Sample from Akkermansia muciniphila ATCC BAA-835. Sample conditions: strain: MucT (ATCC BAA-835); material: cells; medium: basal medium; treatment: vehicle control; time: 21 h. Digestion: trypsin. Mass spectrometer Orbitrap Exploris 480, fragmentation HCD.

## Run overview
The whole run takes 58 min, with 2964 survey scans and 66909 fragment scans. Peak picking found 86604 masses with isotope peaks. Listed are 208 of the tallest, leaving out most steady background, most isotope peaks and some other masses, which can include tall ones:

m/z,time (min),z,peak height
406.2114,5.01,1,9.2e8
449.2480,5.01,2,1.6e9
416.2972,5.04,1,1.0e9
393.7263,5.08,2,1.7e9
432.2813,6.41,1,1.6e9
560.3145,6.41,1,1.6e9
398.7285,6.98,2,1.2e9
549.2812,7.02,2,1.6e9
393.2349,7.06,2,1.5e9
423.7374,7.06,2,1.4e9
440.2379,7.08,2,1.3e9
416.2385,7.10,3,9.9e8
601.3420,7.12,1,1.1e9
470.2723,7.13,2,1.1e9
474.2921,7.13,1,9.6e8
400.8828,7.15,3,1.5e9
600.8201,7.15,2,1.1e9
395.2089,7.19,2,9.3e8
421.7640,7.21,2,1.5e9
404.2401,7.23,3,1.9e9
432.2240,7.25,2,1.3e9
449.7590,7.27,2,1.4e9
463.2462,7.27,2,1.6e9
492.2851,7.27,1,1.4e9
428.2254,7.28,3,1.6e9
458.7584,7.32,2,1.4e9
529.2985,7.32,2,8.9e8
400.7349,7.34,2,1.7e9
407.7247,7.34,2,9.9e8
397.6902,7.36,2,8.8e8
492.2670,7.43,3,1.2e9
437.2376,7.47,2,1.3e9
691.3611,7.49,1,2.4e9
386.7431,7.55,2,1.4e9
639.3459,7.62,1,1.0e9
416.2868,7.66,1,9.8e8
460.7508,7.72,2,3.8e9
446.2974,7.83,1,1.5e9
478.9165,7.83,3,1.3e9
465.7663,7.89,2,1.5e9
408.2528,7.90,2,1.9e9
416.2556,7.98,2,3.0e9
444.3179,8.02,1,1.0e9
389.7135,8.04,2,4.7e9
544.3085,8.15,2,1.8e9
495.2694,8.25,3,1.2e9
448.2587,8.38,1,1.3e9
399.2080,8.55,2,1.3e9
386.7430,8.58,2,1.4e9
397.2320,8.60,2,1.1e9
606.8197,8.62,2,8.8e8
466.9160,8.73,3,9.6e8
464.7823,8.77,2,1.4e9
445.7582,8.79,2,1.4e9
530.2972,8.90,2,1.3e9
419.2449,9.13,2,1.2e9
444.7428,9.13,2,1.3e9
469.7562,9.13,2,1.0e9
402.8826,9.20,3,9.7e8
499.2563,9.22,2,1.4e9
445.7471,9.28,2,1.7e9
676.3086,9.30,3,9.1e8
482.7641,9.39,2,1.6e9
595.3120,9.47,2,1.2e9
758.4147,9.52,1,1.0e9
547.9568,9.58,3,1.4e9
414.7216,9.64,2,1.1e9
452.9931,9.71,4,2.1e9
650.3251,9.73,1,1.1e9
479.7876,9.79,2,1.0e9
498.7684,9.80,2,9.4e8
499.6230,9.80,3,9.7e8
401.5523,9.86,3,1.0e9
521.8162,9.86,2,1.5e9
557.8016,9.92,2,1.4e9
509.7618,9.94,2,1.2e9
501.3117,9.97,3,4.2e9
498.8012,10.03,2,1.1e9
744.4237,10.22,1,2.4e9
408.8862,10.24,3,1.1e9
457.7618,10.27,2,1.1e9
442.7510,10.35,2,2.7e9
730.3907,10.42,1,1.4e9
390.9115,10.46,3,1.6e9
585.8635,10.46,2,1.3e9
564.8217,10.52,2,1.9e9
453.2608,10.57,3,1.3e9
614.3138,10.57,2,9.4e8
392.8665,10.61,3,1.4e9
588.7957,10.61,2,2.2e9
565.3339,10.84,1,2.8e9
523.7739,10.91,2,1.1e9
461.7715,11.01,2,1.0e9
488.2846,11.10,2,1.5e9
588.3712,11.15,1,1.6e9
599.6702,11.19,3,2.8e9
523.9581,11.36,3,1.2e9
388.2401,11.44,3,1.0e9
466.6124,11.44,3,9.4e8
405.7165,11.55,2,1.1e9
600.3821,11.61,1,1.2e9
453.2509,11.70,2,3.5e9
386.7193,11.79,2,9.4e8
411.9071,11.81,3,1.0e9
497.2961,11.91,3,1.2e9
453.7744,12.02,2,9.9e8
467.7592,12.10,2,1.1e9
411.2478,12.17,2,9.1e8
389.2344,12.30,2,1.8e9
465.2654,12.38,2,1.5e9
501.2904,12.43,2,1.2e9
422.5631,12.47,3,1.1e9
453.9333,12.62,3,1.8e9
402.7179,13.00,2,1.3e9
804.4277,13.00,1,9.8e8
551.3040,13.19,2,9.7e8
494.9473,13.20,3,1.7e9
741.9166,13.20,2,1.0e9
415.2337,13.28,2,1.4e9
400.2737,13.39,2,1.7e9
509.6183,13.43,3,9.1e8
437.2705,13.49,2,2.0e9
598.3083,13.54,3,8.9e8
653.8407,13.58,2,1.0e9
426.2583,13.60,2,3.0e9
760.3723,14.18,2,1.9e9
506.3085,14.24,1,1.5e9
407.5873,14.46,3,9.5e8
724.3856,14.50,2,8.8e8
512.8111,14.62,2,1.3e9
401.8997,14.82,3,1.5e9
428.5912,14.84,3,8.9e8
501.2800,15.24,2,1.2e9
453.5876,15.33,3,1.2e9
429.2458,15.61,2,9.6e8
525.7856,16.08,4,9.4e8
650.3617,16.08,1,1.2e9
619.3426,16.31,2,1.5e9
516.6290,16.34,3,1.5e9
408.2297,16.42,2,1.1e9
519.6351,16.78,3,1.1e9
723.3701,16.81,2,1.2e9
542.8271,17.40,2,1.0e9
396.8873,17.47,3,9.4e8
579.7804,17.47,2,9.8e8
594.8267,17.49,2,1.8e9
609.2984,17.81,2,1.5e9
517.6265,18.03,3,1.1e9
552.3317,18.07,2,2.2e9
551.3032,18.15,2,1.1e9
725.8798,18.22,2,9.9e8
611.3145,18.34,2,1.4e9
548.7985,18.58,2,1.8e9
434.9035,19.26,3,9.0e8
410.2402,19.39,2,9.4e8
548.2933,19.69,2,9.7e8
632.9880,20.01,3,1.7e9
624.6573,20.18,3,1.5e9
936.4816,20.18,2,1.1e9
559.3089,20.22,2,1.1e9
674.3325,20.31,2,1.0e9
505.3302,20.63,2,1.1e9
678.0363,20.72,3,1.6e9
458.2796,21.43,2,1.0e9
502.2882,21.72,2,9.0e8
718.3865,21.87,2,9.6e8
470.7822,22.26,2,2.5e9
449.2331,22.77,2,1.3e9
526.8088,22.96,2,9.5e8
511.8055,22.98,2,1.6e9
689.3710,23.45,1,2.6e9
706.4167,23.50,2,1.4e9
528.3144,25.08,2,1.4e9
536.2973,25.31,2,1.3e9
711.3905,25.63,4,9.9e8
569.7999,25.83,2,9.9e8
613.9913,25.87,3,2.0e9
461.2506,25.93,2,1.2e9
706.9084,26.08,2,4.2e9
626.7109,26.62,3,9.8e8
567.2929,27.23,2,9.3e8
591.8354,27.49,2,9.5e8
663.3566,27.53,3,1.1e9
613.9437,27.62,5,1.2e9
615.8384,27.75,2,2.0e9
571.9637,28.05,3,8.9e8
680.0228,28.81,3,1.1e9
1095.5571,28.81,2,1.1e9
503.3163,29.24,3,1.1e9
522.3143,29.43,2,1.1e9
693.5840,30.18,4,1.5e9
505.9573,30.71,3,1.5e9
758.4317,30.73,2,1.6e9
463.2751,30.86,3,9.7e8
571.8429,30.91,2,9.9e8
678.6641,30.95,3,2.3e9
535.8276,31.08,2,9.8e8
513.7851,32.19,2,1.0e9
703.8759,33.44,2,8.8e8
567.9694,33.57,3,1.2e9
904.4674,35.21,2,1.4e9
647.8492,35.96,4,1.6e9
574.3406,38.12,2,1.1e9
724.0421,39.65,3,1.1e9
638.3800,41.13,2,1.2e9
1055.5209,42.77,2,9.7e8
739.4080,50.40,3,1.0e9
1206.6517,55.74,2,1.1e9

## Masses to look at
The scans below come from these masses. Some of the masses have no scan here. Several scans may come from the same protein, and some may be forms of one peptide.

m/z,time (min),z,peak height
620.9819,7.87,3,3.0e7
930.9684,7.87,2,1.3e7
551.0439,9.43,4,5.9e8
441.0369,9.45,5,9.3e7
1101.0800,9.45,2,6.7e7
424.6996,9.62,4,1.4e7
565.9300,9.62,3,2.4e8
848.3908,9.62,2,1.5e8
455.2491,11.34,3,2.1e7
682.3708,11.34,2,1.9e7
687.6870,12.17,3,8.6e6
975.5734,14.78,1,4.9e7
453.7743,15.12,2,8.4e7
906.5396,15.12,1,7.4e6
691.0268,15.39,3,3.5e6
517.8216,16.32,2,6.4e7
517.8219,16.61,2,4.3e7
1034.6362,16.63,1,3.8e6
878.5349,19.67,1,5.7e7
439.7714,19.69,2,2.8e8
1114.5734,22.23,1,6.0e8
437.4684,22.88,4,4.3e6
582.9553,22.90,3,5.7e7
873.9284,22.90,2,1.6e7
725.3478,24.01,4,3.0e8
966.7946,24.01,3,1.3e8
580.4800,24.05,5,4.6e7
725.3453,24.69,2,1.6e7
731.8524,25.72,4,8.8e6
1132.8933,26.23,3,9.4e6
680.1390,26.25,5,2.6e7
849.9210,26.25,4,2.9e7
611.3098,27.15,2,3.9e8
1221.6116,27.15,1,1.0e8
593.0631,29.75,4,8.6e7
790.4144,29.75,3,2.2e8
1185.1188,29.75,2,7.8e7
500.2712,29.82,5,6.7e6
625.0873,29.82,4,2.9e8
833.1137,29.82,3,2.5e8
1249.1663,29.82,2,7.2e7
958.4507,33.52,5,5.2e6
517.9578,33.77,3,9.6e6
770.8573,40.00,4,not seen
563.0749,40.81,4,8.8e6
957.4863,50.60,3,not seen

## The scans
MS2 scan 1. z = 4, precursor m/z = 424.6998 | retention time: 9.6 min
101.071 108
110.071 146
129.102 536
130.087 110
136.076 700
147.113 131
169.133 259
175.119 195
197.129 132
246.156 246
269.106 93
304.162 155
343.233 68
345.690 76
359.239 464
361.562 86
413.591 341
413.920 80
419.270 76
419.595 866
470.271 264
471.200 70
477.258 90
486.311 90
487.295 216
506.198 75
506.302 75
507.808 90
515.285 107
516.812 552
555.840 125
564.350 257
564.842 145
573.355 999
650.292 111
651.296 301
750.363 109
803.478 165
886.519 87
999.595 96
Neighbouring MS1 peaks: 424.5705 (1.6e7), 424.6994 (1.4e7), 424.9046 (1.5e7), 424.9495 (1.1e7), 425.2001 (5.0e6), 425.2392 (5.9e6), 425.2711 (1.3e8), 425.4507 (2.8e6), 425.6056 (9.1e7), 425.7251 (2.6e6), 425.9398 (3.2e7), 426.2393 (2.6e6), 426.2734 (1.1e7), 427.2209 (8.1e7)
Explained peaks:
175.119 → y(1)
246.156 → y(2)
359.239 → y(3)
487.295 → y(4)
269.106 → b(2)
470.271 → y(4)-NH3
101.071 → Imm-Q
110.071 → Imm-H
136.076 → Imm-Y
Potential peptides:
1. MHEKDSGSSSYQIAR | 0.90

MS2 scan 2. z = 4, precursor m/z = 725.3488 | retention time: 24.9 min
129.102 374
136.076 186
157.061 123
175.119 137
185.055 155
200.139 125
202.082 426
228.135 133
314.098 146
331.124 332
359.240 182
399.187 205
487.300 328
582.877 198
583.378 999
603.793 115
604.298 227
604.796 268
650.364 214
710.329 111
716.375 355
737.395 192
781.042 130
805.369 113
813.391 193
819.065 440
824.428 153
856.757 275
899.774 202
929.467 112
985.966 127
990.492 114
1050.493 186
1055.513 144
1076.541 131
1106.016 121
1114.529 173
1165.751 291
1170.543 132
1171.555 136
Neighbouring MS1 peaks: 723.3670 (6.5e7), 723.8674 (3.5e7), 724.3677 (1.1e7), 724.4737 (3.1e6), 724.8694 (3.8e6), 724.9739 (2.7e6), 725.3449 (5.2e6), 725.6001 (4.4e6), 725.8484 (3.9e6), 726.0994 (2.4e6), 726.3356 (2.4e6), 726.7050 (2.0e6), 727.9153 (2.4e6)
Relative to scan 1, this peptide measures about 1202.60 Da heavier. Shared peaks include scan 1's y(1), y(3) and y(4).
Explained peaks:
175.119 → y(1)
359.240 → y(3)
487.300 → y(4)
650.364 → y(5)
737.395 → y(6)
824.428 → y(7)
1055.513 → y(10)
1170.543 → y(11)
985.966 → y(17) 2+
1050.493 → y(18) 2+
1114.529 → y(19) 2+
781.042 → y(20) 3+
819.065 → y(21) 3+
856.757 → y(22) 3+
899.774 → y(23) 3+
202.082 → b(2)
331.124 → b(3)
1106.016 → y(19)-NH3 2+
185.055 → b(2)-NH3
314.098 → b(3)-NH3
200.139 → IN-CO internal
228.135 → IN internal
136.076 → Imm-Y
1171.555 → y(11) 13C
Potential peptides:
1. SNEINLQEFKMHEKDSGSSSYQIAR | 0.99

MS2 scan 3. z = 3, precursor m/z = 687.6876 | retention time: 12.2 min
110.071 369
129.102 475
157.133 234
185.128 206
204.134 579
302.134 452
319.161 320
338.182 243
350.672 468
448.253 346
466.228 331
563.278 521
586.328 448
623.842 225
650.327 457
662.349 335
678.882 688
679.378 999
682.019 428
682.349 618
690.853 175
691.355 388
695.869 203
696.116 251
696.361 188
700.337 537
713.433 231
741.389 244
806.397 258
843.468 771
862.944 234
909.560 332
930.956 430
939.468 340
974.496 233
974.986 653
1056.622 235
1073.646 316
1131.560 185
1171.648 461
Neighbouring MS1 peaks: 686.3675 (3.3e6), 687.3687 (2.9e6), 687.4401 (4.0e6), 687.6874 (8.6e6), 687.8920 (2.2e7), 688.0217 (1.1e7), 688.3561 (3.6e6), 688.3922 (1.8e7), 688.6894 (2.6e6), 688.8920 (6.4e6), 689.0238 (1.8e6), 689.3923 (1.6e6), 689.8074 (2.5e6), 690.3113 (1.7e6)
Explained peaks:
448.253 → y(4)
563.278 → y(5)
700.337 → y(6)
350.672 → y(6) 2+
690.853 → y(12) 2+
185.128 → b(2)
338.182 → b(3)
157.133 → a(2)
302.134 → DVS internal
110.071 → Imm-H
Potential peptides:
1. IAH[Oxidation]LTEHLSTNKHDVSSR | 0.40

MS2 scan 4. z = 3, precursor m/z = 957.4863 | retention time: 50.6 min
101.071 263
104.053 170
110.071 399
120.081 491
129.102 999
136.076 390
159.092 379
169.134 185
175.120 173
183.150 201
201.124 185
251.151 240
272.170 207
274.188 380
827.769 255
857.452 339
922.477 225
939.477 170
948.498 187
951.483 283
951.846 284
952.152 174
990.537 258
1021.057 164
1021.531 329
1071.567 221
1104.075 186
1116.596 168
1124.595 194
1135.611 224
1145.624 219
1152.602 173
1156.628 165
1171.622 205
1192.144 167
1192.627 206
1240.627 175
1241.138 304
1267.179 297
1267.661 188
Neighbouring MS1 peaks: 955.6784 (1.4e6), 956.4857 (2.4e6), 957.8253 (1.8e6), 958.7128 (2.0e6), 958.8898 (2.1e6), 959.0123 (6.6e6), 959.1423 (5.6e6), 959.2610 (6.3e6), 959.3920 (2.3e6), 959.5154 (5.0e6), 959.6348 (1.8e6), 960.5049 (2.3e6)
Explained peaks: nothing assigned
Potential peptides: unknown

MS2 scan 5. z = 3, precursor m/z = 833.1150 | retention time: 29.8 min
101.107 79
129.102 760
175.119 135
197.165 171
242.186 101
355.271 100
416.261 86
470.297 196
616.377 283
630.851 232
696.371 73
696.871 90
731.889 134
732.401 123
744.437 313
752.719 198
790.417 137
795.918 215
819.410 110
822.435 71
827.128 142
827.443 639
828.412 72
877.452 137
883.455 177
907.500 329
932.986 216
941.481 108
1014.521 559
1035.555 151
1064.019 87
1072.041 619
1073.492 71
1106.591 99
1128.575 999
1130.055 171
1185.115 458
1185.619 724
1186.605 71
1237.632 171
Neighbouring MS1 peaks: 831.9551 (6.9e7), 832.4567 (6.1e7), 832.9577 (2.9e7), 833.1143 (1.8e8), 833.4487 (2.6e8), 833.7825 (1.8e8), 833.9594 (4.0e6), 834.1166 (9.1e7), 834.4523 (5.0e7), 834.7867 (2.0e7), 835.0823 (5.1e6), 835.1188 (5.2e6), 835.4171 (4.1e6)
Explained peaks:
175.119 → y(1)
416.261 → y(3)
616.377 → y(5)
744.437 → y(6)
907.500 → y(7)
1035.555 → y(8)
1106.591 → y(9)
1237.632 → y(10)
819.410 → y(13) 2+
883.455 → y(14) 2+
932.986 → y(15) 2+
1014.521 → y(16) 2+
1072.041 → y(17) 2+
1128.575 → y(18) 2+
752.719 → y(18) 3+
1185.115 → y(19) 2+
790.417 → y(19) 3+
242.186 → b(2)
355.271 → b(3)
470.297 → b(4)
630.851 → b(10) 2+
696.371 → b(11) 2+
731.889 → b(12) 2+
795.918 → b(13) 2+
877.452 → b(14) 2+
941.481 → b(15) 2+
101.107 → a(1)
827.443 → parent-NH3 3+
696.871 → b(11) 2+ 13C
1185.619 → y(19) 2+ 13C
Potential peptides:
1. KLLDYVKREDMAQYQSLIQR | 0.99

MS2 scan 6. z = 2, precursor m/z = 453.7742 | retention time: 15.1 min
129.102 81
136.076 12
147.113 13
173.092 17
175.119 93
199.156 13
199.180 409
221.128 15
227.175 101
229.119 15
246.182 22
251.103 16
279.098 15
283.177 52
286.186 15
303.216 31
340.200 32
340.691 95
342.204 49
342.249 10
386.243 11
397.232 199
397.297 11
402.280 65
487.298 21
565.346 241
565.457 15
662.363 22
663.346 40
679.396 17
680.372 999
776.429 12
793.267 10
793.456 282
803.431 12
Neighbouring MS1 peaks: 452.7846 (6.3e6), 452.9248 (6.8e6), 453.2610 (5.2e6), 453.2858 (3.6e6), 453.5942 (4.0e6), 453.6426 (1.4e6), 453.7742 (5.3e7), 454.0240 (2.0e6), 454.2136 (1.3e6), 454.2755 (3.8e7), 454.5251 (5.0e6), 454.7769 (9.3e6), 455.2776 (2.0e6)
Explained peaks:
175.119 → y(1)
303.216 → y(2)
402.280 → y(3)
565.346 → y(4)
283.177 → y(4) 2+
680.372 → y(5)
340.691 → y(5) 2+
793.456 → y(6)
397.232 → y(6) 2+
227.175 → b(2)
342.204 → b(3)
286.186 → y(2)-NH3
662.363 → y(5)-H2O
663.346 → y(5)-NH3
776.429 → y(6)-NH3
199.180 → a(2)
229.119 → LD internal
251.103 → DY-CO internal
279.098 → DY internal
136.076 → Imm-Y
Potential peptides:
1. LLDYVKR | 0.99

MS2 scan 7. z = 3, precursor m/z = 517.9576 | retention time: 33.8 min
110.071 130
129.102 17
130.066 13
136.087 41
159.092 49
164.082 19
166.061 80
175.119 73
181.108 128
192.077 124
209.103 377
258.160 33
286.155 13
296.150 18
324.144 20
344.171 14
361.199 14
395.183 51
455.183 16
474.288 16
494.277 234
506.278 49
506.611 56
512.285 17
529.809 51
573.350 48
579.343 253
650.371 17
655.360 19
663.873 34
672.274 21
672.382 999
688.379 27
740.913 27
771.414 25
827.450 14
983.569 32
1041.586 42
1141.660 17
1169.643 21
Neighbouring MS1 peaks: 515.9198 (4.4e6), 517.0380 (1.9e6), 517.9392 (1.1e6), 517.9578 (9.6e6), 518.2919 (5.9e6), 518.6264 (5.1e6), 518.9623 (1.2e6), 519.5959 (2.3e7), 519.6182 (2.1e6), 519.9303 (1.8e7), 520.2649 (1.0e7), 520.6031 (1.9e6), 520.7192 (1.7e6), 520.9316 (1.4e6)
Explained peaks:
175.119 → y(1)
361.199 → y(2)
474.288 → y(3)
573.350 → y(4)
688.379 → y(5)
529.809 → y(8) 2+
579.343 → y(9) 2+
672.382 → y(10) 2+
740.913 → y(11) 2+
494.277 → y(11) 3+
209.103 → b(2)
395.183 → b(3)
344.171 → y(2)-NH3
827.450 → y(6)-NH3
1041.586 → y(8)-NH3
663.873 → y(10)-NH3 2+
181.108 → a(2)
512.285 → parent-NH3 3+
258.160 → WV-CO internal
286.155 → WV internal
296.150 → HW-CO internal
324.144 → HW internal
110.071 → Imm-H
159.092 → Imm-W
Potential peptides:
1. AHWVTLRDVLWR | 0.99

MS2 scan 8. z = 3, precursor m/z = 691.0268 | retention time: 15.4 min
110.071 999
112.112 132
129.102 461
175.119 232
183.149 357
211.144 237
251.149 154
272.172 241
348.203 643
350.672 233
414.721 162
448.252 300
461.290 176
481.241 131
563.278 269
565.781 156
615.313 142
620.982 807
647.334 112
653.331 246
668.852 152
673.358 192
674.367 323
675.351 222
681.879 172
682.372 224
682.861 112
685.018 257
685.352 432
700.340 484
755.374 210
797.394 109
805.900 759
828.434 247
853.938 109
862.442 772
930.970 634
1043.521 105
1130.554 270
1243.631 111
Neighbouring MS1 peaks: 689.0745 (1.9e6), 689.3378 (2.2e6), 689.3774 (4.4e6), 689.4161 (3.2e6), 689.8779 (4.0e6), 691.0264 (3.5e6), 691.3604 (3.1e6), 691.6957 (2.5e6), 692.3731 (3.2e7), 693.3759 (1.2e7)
Explained peaks:
175.119 → y(1)
448.252 → y(4)
563.278 → y(5)
700.340 → y(6)
350.672 → y(6) 2+
1043.521 → y(9)
1130.554 → y(10)
565.781 → y(10) 2+
755.374 → y(13) 2+
805.900 → y(14) 2+
862.442 → y(15) 2+
930.970 → y(16) 2+
620.982 → y(16) 3+
211.144 → b(2)
348.203 → b(3)
461.290 → b(4)
828.434 → b(7)
414.721 → b(7) 2+
1243.631 → b(11)
112.112 → a(1)
183.149 → a(2)
685.018 → parent-H2O 3+
685.352 → parent-NH3 3+
251.149 → HL internal
481.241 → HLTE internal
110.071 → Imm-H
Potential peptides:
1. [Delta:H(2)C(2)]-IAHLTEHLSTNKHDVSSR | 0.85

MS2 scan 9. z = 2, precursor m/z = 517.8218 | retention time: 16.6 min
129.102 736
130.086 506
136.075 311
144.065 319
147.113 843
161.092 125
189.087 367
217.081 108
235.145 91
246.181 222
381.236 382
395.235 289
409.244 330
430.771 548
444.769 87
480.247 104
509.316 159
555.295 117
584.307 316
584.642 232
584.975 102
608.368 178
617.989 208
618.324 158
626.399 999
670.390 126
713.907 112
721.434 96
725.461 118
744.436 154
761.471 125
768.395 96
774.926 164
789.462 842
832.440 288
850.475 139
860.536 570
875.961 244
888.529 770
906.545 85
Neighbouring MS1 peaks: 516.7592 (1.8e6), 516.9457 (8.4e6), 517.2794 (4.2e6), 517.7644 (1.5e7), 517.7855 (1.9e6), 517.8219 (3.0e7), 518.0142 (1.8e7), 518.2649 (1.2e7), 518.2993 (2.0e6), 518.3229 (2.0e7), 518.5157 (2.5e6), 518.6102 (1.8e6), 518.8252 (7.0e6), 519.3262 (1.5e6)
Explained peaks:
147.113 → y(1)
246.181 → y(2)
409.244 → y(3)
626.399 → b(5)
789.462 → b(6)
395.235 → b(6) 2+
888.529 → b(7)
444.769 → b(7) 2+
129.102 → y(1)-H2O
130.086 → y(1)-NH3
761.471 → a(6)
860.536 → a(7)
136.075 → Imm-Y
Potential peptides:
1. RKLLDYVK | 0.90

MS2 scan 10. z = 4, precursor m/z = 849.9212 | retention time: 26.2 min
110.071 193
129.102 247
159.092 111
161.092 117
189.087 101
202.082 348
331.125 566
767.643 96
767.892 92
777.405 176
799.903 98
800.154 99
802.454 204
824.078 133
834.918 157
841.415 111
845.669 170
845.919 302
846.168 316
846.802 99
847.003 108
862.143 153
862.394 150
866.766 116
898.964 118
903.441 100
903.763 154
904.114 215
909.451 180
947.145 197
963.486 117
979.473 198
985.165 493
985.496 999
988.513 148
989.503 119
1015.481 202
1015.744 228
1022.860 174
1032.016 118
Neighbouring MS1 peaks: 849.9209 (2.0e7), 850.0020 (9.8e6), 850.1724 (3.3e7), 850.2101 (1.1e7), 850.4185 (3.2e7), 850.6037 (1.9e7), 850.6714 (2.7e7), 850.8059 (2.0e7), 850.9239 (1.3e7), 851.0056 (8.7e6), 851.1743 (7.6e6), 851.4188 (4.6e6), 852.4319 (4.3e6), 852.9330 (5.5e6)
Relative to scan 2, the neutral mass is about 498.29 Da heavier. The peaks in common include that scan's b(2) and b(3). Shifted by that mass, divided by the ion's charge: scan 2's y(20) 3+ to 947.145 (y(24) 3+ here), y(21) 3+ to 985.165 (y(25) 3+ here), y(22) 3+ to 1022.860 (y(26) 3+ here).
Explained peaks:
777.405 → y(14) 2+
834.918 → y(15) 2+
898.964 → y(16) 2+
963.486 → y(17) 2+
1032.016 → y(18) 2+
866.766 → y(22) 3+
909.451 → y(23) 3+
947.145 → y(24) 3+
985.165 → y(25) 3+
1022.860 → y(26) 3+
202.082 → b(2)
331.125 → b(3)
845.669 → parent-NH3 4+
110.071 → Imm-H
845.919 → parent-NH3 4+ 13C
846.168 → parent-NH3 4+ 13C2
985.496 → y(25) 3+ 13C
Potential peptides:
1. SNEINLQEFKMHEKDSGSSSYQIARLTQR | 0.90

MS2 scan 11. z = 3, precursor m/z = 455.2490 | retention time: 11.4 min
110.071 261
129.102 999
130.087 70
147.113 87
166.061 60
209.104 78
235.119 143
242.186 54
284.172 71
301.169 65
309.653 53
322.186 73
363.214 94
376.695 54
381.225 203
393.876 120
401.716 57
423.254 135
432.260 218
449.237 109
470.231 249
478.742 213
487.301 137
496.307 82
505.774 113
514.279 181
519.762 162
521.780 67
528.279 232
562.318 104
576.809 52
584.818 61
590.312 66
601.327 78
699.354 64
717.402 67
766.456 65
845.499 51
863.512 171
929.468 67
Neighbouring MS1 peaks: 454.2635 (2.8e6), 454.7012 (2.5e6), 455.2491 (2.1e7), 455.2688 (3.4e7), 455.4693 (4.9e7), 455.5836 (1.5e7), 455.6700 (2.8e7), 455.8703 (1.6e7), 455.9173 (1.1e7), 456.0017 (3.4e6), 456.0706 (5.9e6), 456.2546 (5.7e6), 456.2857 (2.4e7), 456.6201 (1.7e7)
Explained peaks:
147.113 → y(1)
449.237 → y(4)
562.318 → y(5)
929.468 → y(8)
521.780 → y(9) 2+
590.312 → y(10) 2+
393.876 → y(10) 3+
322.186 → b(3)
401.716 → b(7) 2+
129.102 → y(1)-H2O
130.087 → y(1)-NH3
110.071 → Imm-H
Potential peptides:
1. IAHLTEHLSTNK | 0.99

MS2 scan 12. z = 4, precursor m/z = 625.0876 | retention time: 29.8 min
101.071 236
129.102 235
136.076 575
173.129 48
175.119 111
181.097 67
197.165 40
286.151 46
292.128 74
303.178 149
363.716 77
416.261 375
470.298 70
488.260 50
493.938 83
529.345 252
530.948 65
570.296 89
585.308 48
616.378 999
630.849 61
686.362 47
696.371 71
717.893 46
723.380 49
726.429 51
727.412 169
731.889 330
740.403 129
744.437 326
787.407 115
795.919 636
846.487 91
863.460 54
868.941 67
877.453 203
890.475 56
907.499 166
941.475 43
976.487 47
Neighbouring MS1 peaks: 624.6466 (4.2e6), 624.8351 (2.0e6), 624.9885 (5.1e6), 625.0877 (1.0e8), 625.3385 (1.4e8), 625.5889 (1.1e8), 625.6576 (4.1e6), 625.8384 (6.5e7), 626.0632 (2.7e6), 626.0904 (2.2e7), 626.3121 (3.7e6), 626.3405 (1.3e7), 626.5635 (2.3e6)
Same neutral mass as scan 5, in a different charge state and at about the same time. Recurring here: scan 5's b(13) 2+, b(14) 2+, b(15) 2+, y(1), y(3), y(5), y(6) and y(7).
Explained peaks:
175.119 → y(1)
303.178 → y(2)
416.261 → y(3)
529.345 → y(4)
616.378 → y(5)
744.437 → y(6)
907.499 → y(7)
470.298 → b(4)
630.849 → b(10) 2+
696.371 → b(11) 2+
731.889 → b(12) 2+
488.260 → b(12) 3+
795.919 → b(13) 2+
530.948 → b(13) 3+
877.453 → b(14) 2+
585.308 → b(14) 3+
941.475 → b(15) 2+
286.151 → y(2)-NH3
726.429 → y(6)-H2O
727.412 → y(6)-NH3
363.716 → y(6)-H2O 2+
890.475 → y(7)-NH3
723.380 → b(12)-NH3 2+
787.407 → b(13)-NH3 2+
868.941 → b(14)-NH3 2+
976.487 → b(16)-NH3 2+
292.128 → QY internal
101.071 → Imm-Q
136.076 → Imm-Y
Potential peptides:
1. KLLDYVKREDMAQYQSLIQR | 0.99

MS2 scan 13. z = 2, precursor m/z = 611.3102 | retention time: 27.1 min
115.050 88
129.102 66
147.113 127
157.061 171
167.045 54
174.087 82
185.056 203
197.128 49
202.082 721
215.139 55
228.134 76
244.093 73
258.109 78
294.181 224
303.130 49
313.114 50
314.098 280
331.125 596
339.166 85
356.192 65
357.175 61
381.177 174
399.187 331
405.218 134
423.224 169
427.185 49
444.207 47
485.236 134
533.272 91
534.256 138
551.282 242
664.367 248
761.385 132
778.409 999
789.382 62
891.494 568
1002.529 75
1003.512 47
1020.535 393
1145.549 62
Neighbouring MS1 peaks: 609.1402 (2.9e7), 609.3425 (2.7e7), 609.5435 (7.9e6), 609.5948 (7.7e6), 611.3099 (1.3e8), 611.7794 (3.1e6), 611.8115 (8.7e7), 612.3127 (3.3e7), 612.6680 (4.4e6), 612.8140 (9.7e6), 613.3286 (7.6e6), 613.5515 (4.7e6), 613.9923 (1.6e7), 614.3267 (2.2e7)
Explained peaks:
147.113 → y(1)
294.181 → y(2)
423.224 → y(3)
551.282 → y(4)
664.367 → y(5)
778.409 → y(6)
891.494 → y(7)
1020.535 → y(8)
202.082 → b(2)
331.125 → b(3)
444.207 → b(4)
129.102 → y(1)-H2O
533.272 → y(4)-H2O
534.256 → y(4)-NH3
761.385 → y(6)-NH3
1002.529 → y(8)-H2O
1003.512 → y(8)-NH3
185.056 → b(2)-NH3
313.114 → b(3)-H2O
314.098 → b(3)-NH3
427.185 → b(4)-NH3
174.087 → a(2)
303.130 → a(3)
228.134 → IN internal
244.093 → NE internal
258.109 → QE internal
339.166 → NEI-H2O internal
356.192 → NLQ internal
357.175 → NEI internal
485.236 → NLQE internal
Potential peptides:
1. SNEINLQEFK | 0.99

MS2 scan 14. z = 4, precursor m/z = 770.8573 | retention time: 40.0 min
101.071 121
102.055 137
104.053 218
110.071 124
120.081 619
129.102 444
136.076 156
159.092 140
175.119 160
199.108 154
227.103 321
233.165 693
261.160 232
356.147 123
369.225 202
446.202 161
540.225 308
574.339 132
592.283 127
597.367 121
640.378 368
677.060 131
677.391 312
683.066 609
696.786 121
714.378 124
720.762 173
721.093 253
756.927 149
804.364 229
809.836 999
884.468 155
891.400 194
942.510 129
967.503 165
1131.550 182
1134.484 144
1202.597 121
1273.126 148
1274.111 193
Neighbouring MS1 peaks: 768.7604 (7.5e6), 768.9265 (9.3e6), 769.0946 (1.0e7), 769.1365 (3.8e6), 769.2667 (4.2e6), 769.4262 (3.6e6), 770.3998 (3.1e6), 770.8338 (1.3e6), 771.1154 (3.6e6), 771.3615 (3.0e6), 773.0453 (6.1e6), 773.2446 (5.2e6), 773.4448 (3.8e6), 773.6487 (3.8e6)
Explained peaks:
175.119 → y(1)
592.283 → y(5)
804.364 → y(7)
891.400 → y(8)
446.202 → y(8) 2+
1134.484 → y(11)
696.786 → y(13) 2+
809.836 → y(15) 2+
540.225 → y(15) 3+
261.160 → b(2)
233.165 → a(2)
199.108 → PE-CO internal
227.103 → PE internal
356.147 → PEE internal
102.055 → Imm-E
104.053 → Imm-M
120.081 → Imm-F
Potential peptides:
1. FIETIDKLLEEMPEEEGADSPDGKCER | 0.90

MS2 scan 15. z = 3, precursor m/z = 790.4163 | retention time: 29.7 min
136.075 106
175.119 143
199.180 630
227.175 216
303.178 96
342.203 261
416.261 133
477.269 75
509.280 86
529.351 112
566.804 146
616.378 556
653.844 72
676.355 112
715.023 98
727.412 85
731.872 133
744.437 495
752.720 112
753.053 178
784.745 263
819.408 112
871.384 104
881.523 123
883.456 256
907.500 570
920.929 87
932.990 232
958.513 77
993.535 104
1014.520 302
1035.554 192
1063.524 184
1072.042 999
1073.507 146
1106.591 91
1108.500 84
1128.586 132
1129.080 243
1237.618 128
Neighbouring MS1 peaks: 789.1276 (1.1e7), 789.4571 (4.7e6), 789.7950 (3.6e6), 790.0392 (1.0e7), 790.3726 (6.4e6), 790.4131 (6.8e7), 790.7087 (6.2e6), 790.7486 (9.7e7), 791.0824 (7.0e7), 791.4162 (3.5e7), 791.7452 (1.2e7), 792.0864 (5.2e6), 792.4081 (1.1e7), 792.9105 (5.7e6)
Relative to scan 12, the neutral mass is about 128.09 Da lighter. Shared peaks include that scan's y(1), y(2), y(3), y(4), y(5), y(6) and y(7). Moved by the same mass, divided by the ion's charge: that scan's b(4) to 342.203 (b(3) here), b(10) 2+ to 566.804 (b(9) 2+ here), b(13) 2+ to 731.872 (b(12) 2+ here).
Explained peaks:
175.119 → y(1)
303.178 → y(2)
416.261 → y(3)
529.351 → y(4)
616.378 → y(5)
744.437 → y(6)
907.500 → y(7)
1035.554 → y(8)
1106.591 → y(9)
819.408 → y(13) 2+
883.456 → y(14) 2+
932.990 → y(15) 2+
1014.520 → y(16) 2+
1072.042 → y(17) 2+
715.023 → y(17) 3+
1128.586 → y(18) 2+
752.720 → y(18) 3+
227.175 → b(2)
342.203 → b(3)
566.804 → b(9) 2+
731.872 → b(12) 2+
727.412 → y(6)-NH3
509.280 → y(8)-H2O 2+
1063.524 → y(17)-NH3 2+
199.180 → a(2)
784.745 → parent-NH3 3+
136.075 → Imm-Y
753.053 → y(18) 3+ 13C
1129.080 → y(18) 2+ 13C
Potential peptides:
1. LLDYVKREDMAQYQSLIQR | 0.99

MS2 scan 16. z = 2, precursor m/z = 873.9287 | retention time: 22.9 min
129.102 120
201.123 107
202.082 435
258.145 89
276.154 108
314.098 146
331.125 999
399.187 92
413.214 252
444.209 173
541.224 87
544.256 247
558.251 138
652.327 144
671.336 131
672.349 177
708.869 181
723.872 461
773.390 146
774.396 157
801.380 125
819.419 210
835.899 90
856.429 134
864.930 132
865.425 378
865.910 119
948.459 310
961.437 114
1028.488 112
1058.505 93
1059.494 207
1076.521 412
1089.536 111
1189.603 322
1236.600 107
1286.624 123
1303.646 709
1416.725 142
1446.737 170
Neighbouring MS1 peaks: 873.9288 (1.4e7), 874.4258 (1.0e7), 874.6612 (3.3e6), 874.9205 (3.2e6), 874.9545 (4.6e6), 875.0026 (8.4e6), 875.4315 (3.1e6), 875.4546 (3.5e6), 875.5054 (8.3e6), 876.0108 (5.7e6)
Relative to scan 13, the neutral mass is about 525.24 Da heavier. The peaks in common include that scan's b(2), b(3) and b(4). Shifted by that mass: that scan's y(1) to 672.349 (y(5) here), y(2) to 819.419 (y(6) here), y(3) to 948.459 (y(7) here), y(4) to 1076.521 (y(8) here), y(5) to 1189.603 (y(9) here).
Explained peaks:
276.154 → y(2)
413.214 → y(3)
544.256 → y(4)
672.349 → y(5)
819.419 → y(6)
948.459 → y(7)
1076.521 → y(8)
1189.603 → y(9)
1303.646 → y(10)
652.327 → y(10) 2+
1416.725 → y(11)
708.869 → y(11) 2+
773.390 → y(12) 2+
202.082 → b(2)
331.125 → b(3)
444.209 → b(4)
558.251 → b(5)
671.336 → b(6)
129.102 → y(1)-H2O
258.145 → y(2)-H2O
1058.505 → y(8)-H2O
1059.494 → y(8)-NH3
1286.624 → y(10)-NH3
314.098 → b(3)-NH3
541.224 → b(5)-NH3
864.930 → parent-H2O 2+
Potential peptides:
1. SNEINLQEFKMHEK | 0.99

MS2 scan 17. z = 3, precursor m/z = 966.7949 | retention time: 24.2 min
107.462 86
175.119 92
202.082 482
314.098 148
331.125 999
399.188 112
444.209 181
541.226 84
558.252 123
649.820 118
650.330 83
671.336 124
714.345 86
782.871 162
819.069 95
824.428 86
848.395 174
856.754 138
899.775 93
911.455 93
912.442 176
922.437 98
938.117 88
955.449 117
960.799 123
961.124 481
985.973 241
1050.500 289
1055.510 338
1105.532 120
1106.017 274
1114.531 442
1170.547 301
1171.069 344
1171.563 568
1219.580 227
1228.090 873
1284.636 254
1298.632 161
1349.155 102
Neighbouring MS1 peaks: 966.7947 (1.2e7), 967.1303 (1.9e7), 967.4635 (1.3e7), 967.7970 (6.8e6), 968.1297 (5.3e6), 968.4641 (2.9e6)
Same neutral mass as scan 2, at another charge. The peaks in common include scan 2's y(7), y(10), y(11), y(17) 2+, y(18) 2+, y(19) 2+, y(22) 3+ and y(23) 3+.
Explained peaks:
175.119 → y(1)
824.428 → y(7)
911.455 → y(8)
1055.510 → y(10)
1170.547 → y(11)
1298.632 → y(12)
649.820 → y(12) 2+
714.345 → y(13) 2+
782.871 → y(14) 2+
848.395 → y(15) 2+
912.442 → y(16) 2+
985.973 → y(17) 2+
1050.500 → y(18) 2+
1114.531 → y(19) 2+
1171.069 → y(20) 2+
1228.090 → y(21) 2+
1284.636 → y(22) 2+
856.754 → y(22) 3+
1349.155 → y(23) 2+
899.775 → y(23) 3+
202.082 → b(2)
331.125 → b(3)
444.209 → b(4)
558.252 → b(5)
671.336 → b(6)
922.437 → b(15) 2+
1105.532 → y(19)-H2O 2+
1106.017 → y(19)-NH3 2+
1219.580 → y(21)-NH3 2+
314.098 → b(3)-NH3
541.226 → b(5)-NH3
960.799 → parent-H2O 3+
961.124 → parent-NH3 3+
1171.563 → y(20) 2+ 13C
Potential peptides:
1. SNEINLQEFKMHEKDSGSSSYQIAR | 0.99

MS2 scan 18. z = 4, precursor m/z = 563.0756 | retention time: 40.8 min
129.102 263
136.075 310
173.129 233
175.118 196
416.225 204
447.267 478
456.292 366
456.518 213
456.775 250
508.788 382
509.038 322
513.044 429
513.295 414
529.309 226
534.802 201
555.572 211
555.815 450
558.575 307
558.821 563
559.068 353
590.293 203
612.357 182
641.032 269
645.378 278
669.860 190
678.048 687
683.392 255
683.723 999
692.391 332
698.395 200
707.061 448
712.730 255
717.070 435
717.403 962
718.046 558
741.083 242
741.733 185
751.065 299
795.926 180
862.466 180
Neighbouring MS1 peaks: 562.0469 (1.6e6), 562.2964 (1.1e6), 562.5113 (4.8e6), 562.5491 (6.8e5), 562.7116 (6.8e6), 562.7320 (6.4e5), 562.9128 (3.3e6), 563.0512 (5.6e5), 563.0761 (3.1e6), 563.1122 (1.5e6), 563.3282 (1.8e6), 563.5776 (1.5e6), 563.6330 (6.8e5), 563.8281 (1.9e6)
Explained peaks:
175.118 → y(1)
416.225 → y(4)
529.309 → y(5)
456.292 → y(8) 2+
683.723 → y(17) 3+
513.044 → y(17) 4+
712.730 → y(18) 3+
534.802 → y(18) 4+
669.860 → b(11) 2+
641.032 → b(16) 3+
692.391 → b(18) 3+
795.926 → b(13)-NH3 2+
173.129 → a(2)
558.575 → parent-H2O 4+
558.821 → parent-NH3 4+
513.295 → y(17) 4+ 13C
559.068 → parent-NH3 4+ 13C
Potential peptides:
1. ISPERIREELDRILLSPGR | 0.90

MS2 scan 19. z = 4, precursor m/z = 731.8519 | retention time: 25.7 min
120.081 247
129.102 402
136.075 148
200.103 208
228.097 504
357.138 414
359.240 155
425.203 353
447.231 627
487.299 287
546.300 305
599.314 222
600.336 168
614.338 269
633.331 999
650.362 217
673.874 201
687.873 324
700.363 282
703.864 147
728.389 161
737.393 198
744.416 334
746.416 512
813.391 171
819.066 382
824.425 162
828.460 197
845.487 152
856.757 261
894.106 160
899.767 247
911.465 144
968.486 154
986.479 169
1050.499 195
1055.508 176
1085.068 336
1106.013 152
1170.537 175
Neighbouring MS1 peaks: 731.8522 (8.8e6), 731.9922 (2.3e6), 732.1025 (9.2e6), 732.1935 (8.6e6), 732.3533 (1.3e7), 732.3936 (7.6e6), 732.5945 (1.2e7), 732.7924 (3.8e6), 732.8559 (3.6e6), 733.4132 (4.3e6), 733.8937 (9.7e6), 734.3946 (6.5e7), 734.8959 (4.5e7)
Against scan 2, this peptide measures about 26.01 Da heavier. Shared peaks include that scan's y(6), y(7), y(10), y(11), y(18) 2+, y(21) 3+, y(22) 3+ and y(23) 3+. Moved by the same mass: scan 2's b(2) to 228.097, b(3) to 357.138.
Explained peaks:
359.240 → y(3)
487.299 → y(4)
650.362 → y(5)
737.393 → y(6)
824.425 → y(7)
911.465 → y(8)
968.486 → y(9)
1055.508 → y(10)
1170.537 → y(11)
1050.499 → y(18) 2+
819.066 → y(21) 3+
856.757 → y(22) 3+
899.767 → y(23) 3+
228.097 → b(2)
357.138 → b(3)
633.331 → y(5)-NH3
447.231 → y(8)-H2O 2+
1106.013 → y(19)-NH3 2+
200.103 → a(2)
120.081 → Imm-F
136.075 → Imm-Y
Potential peptides:
1. [Delta:H(2)C(2)]-SNEINLQEFKMHEKDSGSSSYQIAR | 0.85

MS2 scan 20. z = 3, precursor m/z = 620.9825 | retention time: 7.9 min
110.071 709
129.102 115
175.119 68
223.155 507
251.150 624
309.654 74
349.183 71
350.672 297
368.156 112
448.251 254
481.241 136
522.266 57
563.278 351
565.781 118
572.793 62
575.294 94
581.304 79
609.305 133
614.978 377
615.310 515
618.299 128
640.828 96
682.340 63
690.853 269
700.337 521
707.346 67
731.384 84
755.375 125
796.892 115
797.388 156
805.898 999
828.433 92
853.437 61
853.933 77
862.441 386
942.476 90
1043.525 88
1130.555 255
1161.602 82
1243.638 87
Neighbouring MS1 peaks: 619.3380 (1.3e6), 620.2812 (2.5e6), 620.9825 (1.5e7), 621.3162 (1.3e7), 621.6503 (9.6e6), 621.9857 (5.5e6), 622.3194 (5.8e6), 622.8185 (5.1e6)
Compared with scan 8, this peptide measures about 210.13 Da lighter. Recurring here: scan 8's y(6), y(6) 2+, y(9), y(10), y(10) 2+, y(13) 2+, y(14) 2+ and y(15) 2+. Shifted by that mass, divided by the ion's charge: scan 8's b(4) to 251.150 (b(2) here), b(7) to 618.299 (b(5) here), b(7) 2+ to 309.654 (b(5) 2+ here).
Explained peaks:
175.119 → y(1)
349.183 → y(3)
448.251 → y(4)
563.278 → y(5)
700.337 → y(6)
350.672 → y(6) 2+
828.433 → y(7)
942.476 → y(8)
1043.525 → y(9)
522.266 → y(9) 2+
1130.555 → y(10)
565.781 → y(10) 2+
1243.638 → y(11)
690.853 → y(12) 2+
755.375 → y(13) 2+
805.898 → y(14) 2+
862.441 → y(15) 2+
575.294 → y(15) 3+
251.150 → b(2)
481.241 → b(4)
618.299 → b(5)
309.654 → b(5) 2+
731.384 → b(6)
1161.602 → b(10)
581.304 → b(10) 2+
707.346 → b(12) 2+
796.892 → y(14)-H2O 2+
797.388 → y(14)-NH3 2+
853.437 → y(15)-H2O 2+
853.933 → y(15)-NH3 2+
572.793 → b(10)-NH3 2+
640.828 → b(11)-H2O 2+
223.155 → a(2)
614.978 → parent-H2O 3+
615.310 → parent-NH3 3+
368.156 → TEH internal
110.071 → Imm-H
Potential peptides:
1. HLTEHLSTNKHDVSSR | 0.99

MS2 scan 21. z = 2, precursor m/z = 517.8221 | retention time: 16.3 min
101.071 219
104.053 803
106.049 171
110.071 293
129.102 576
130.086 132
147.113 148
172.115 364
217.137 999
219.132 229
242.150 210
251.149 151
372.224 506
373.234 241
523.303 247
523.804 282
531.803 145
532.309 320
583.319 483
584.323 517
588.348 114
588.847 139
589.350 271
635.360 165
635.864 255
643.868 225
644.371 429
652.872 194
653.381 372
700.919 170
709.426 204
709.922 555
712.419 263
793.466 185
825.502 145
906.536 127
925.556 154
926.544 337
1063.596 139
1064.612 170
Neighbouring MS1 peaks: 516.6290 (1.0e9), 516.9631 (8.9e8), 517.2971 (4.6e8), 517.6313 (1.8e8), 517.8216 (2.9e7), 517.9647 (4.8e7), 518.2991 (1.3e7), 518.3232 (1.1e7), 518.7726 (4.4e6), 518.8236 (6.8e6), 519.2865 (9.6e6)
Explained peaks:
793.466 → y(6)
906.536 → y(7)
Potential peptides:
1. KLLDYVKR | 0.75
2. KILARMFR | 0.15
The fragments do not clearly separate these candidates.

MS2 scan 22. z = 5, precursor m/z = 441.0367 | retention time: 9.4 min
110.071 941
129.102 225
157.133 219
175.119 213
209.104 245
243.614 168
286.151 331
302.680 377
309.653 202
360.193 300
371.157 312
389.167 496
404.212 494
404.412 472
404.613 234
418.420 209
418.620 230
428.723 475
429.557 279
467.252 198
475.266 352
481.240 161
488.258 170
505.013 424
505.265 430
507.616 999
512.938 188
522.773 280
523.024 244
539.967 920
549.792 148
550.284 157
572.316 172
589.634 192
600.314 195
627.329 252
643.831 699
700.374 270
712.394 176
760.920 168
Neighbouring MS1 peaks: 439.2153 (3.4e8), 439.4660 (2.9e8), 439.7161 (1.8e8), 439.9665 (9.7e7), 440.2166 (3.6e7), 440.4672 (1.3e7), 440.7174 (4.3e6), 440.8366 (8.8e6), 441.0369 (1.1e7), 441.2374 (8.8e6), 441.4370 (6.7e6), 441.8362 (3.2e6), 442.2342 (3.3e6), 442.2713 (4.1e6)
Explained peaks:
175.119 → y(1)
302.680 → y(5) 2+
360.193 → y(6) 2+
428.723 → y(7) 2+
286.151 → y(7) 3+
549.792 → y(9) 2+
600.314 → y(10) 2+
643.831 → y(11) 2+
429.557 → y(11) 3+
700.374 → y(12) 2+
467.252 → y(12) 3+
512.938 → y(13) 3+
589.634 → y(15) 3+
627.329 → y(16) 3+
404.212 → y(17) 5+
418.420 → y(18) 5+
488.258 → y(4)-NH3
157.133 → a(2)
209.104 → AH internal
389.167 → DVSS internal
481.240 → HLTE internal
110.071 → Imm-H
404.412 → y(17) 5+ 13C
404.613 → y(17) 5+ 13C2
418.620 → y(18) 5+ 13C
Potential peptides:
1. IAHLTEHLSTNKHDVSSRR | 0.99

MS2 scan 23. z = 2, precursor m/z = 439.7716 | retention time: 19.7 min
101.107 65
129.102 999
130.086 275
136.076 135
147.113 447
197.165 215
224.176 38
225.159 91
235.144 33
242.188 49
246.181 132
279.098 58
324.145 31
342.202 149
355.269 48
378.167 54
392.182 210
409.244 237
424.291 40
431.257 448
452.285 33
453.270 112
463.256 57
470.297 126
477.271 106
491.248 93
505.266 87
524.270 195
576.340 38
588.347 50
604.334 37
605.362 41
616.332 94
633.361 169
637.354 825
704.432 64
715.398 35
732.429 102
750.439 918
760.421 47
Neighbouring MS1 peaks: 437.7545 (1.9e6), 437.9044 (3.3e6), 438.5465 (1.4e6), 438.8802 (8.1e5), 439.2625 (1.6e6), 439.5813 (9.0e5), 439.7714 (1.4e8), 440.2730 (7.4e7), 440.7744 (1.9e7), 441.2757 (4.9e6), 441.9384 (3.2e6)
Against scan 9, this peptide measures about 156.10 Da lighter. Recurring here: scan 9's y(1), y(2) and y(3). Shifted by that mass: that scan's b(5) to 470.297 (b(4) here), b(6) to 633.361 (b(5) here), b(7) to 732.429 (b(6) here).
Explained peaks:
147.113 → y(1)
246.181 → y(2)
409.244 → y(3)
524.270 → y(4)
637.354 → y(5)
750.439 → y(6)
242.188 → b(2)
355.269 → b(3)
470.297 → b(4)
633.361 → b(5)
732.429 → b(6)
129.102 → y(1)-H2O
130.086 → y(1)-NH3
224.176 → b(2)-H2O
225.159 → b(2)-NH3
452.285 → b(4)-H2O
453.270 → b(4)-NH3
616.332 → b(5)-NH3
715.398 → b(6)-NH3
101.107 → a(1)
605.362 → a(5)
704.432 → a(6)
431.257 → parent-NH3 2+
279.098 → DY internal
342.202 → LLD internal
378.167 → DYV internal
392.182 → LDY internal
491.248 → LDYV internal
505.266 → LLDY internal
136.076 → Imm-Y
Potential peptides:
1. KLLDYVK | 0.99

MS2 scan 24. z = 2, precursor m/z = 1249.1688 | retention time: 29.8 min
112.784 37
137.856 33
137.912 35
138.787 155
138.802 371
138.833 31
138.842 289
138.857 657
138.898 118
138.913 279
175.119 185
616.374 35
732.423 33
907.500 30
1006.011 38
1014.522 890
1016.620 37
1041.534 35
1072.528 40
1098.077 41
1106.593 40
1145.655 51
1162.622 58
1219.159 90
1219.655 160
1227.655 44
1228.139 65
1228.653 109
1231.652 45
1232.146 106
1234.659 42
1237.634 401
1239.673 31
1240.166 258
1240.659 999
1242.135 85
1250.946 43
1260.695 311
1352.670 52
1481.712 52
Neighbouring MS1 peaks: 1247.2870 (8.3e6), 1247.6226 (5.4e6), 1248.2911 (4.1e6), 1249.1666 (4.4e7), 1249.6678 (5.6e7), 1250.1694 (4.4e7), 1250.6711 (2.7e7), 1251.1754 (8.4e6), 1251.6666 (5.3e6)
The same neutral mass as scan 5, in a different charge state and at about the same time. Recurring here: scan 5's y(1), y(5), y(7), y(9), y(10) and y(16) 2+.
Explained peaks:
175.119 → y(1)
616.374 → y(5)
907.500 → y(7)
1106.593 → y(9)
1237.634 → y(10)
1352.670 → y(11)
1481.712 → y(12)
1014.522 → y(16) 2+
732.423 → b(6)
1016.620 → b(8)
1145.655 → b(9)
1260.695 → b(10)
1041.534 → b(17) 2+
1098.077 → b(18) 2+
1006.011 → y(16)-NH3 2+
1240.166 → parent-H2O 2+
1240.659 → parent-NH3 2+
Potential peptides:
1. KLLDYVKREDMAQYQSLIQR | 0.99

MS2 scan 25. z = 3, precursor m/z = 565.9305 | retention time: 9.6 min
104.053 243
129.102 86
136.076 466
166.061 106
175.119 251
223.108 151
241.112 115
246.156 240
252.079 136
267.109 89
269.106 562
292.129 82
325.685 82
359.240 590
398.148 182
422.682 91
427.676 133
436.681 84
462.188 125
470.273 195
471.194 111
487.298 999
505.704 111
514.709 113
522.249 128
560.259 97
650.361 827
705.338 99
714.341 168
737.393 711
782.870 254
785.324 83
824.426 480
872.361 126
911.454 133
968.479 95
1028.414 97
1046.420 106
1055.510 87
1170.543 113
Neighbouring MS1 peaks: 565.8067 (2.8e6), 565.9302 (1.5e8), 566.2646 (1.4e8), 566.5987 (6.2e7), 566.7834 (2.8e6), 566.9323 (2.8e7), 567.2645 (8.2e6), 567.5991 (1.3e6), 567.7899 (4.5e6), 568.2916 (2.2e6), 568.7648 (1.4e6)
The same neutral mass as scan 1, in a different charge state and at about the same time. Shared peaks include that scan's b(2), y(1), y(2), y(3) and y(4).
Explained peaks:
175.119 → y(1)
246.156 → y(2)
359.240 → y(3)
487.298 → y(4)
650.361 → y(5)
325.685 → y(5) 2+
737.393 → y(6)
824.426 → y(7)
911.454 → y(8)
968.479 → y(9)
1055.510 → y(10)
1170.543 → y(11)
714.341 → y(13) 2+
782.870 → y(14) 2+
522.249 → y(14) 3+
269.106 → b(2)
398.148 → b(3)
785.324 → b(7)
872.361 → b(8)
436.681 → b(8) 2+
1046.420 → b(10)
470.273 → y(4)-NH3
705.338 → y(13)-H2O 2+
427.676 → b(8)-H2O 2+
471.194 → b(9)-H2O 2+
1028.414 → b(10)-H2O
514.709 → b(10)-H2O 2+
241.112 → a(2)
560.259 → parent-NH3 3+
267.109 → HE internal
292.129 → YQ internal
104.053 → Imm-M
136.076 → Imm-Y
Potential peptides:
1. MHEKDSGSSSYQIAR | 0.99

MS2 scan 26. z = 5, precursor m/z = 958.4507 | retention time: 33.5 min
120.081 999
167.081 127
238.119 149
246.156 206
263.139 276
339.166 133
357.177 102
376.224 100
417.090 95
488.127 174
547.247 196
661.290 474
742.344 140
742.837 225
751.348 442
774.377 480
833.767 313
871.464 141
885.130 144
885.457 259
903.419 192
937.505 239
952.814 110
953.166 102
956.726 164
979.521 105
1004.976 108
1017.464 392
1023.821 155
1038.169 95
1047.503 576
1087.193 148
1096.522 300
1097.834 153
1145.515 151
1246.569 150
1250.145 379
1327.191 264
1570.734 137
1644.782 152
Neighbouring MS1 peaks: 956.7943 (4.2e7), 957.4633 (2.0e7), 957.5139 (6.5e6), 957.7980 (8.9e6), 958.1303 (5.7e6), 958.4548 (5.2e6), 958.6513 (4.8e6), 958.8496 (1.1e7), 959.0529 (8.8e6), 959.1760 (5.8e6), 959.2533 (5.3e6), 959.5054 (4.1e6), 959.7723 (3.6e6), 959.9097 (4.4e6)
Explained peaks: nothing assigned
Potential peptides: no confident match

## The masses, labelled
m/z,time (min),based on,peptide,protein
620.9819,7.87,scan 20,HLTEHLSTNKHDVSSR,rpsO
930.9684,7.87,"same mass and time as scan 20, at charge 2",HLTEHLSTNKHDVSSR,rpsO
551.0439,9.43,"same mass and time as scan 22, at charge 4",IAHLTEHLSTNKHDVSSRR,rpsO
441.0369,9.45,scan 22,IAHLTEHLSTNKHDVSSRR,rpsO
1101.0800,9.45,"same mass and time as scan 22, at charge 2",IAHLTEHLSTNKHDVSSRR,rpsO
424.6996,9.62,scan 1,MHEKDSGSSSYQIAR,rpsO
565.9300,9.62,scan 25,MHEKDSGSSSYQIAR,rpsO
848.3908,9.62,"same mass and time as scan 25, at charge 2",MHEKDSGSSSYQIAR,rpsO
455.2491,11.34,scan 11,IAHLTEHLSTNK,rpsO
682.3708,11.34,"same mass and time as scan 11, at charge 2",IAHLTEHLSTNK,rpsO
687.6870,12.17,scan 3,IAH[Oxidation]LTEHLSTNKHDVSSR (only a guess),"rpsO, if the peptide is right"
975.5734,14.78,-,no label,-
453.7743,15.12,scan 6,LLDYVKR,rpsO
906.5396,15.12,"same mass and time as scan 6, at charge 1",LLDYVKR,rpsO
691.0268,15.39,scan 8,[Delta:H(2)C(2)]-IAHLTEHLSTNKHDVSSR,rpsO
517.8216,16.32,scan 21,KLLDYVKR (uncertain),"rpsO, if the peptide is right"
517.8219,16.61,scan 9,RKLLDYVK,rpsO
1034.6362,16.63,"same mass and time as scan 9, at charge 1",RKLLDYVK,rpsO
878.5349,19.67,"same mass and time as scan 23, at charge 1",KLLDYVK,rpsO
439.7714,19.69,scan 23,KLLDYVK,rpsO
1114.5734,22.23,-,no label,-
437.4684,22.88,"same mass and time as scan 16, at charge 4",SNEINLQEFKMHEK,rpsO
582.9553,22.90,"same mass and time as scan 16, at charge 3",SNEINLQEFKMHEK,rpsO
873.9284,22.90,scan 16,SNEINLQEFKMHEK,rpsO
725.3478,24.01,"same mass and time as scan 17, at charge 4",SNEINLQEFKMHEKDSGSSSYQIAR,rpsO
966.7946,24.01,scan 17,SNEINLQEFKMHEKDSGSSSYQIAR,rpsO
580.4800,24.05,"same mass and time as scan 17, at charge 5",SNEINLQEFKMHEKDSGSSSYQIAR,rpsO
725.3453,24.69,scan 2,SNEINLQEFKMHEKDSGSSSYQIAR,rpsO
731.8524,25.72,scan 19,[Delta:H(2)C(2)]-SNEINLQEFKMHEKDSGSSSYQIAR,rpsO
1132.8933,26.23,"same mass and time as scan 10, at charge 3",SNEINLQEFKMHEKDSGSSSYQIARLTQR,rpsO
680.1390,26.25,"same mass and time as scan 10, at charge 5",SNEINLQEFKMHEKDSGSSSYQIARLTQR,rpsO
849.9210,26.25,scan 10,SNEINLQEFKMHEKDSGSSSYQIARLTQR,rpsO
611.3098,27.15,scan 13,SNEINLQEFK,rpsO
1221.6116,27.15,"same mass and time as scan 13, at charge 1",SNEINLQEFK,rpsO
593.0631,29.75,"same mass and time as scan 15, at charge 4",LLDYVKREDMAQYQSLIQR,rpsO
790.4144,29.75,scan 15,LLDYVKREDMAQYQSLIQR,rpsO
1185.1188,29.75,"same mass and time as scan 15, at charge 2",LLDYVKREDMAQYQSLIQR,rpsO
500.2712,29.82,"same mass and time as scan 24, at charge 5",KLLDYVKREDMAQYQSLIQR,rpsO
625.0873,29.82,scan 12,KLLDYVKREDMAQYQSLIQR,rpsO
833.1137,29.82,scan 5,KLLDYVKREDMAQYQSLIQR,rpsO
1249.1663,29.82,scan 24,KLLDYVKREDMAQYQSLIQR,rpsO
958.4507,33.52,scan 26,no label,-
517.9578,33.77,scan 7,AHWVTLRDVLWR,Uncharacterized protein (B2UPD0)
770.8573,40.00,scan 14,FIETIDKLLEEMPEEEGADSPDGKCER,Uncharacterized protein (B2UPD0)
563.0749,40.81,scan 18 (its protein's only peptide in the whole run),ISPERIREELDRILLSPGR,Polynucleotide adenylyltransferase/metal dependent phosphohydrolase (B2UM12) (rests on one peptide)
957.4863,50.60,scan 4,no label,-

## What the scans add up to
- Scans 1, 2, 5, 6, 8, 9, 10, 11, 12, 13, 15, 16, 17, 19, 20, 22, 23, 24 and 25: 14 peptides of Small ribosomal subunit protein uS15 (rpsO, B2UNB0). These scans cover residues 2-49 and 59-79 of its 84 residues. Scans 3 and 21 may belong here too.
- Scans 7 and 14: 2 peptides of Uncharacterized protein (Amuc_0570, B2UPD0). These scans cover residues 52-63 and 74-100 of its 100 residues.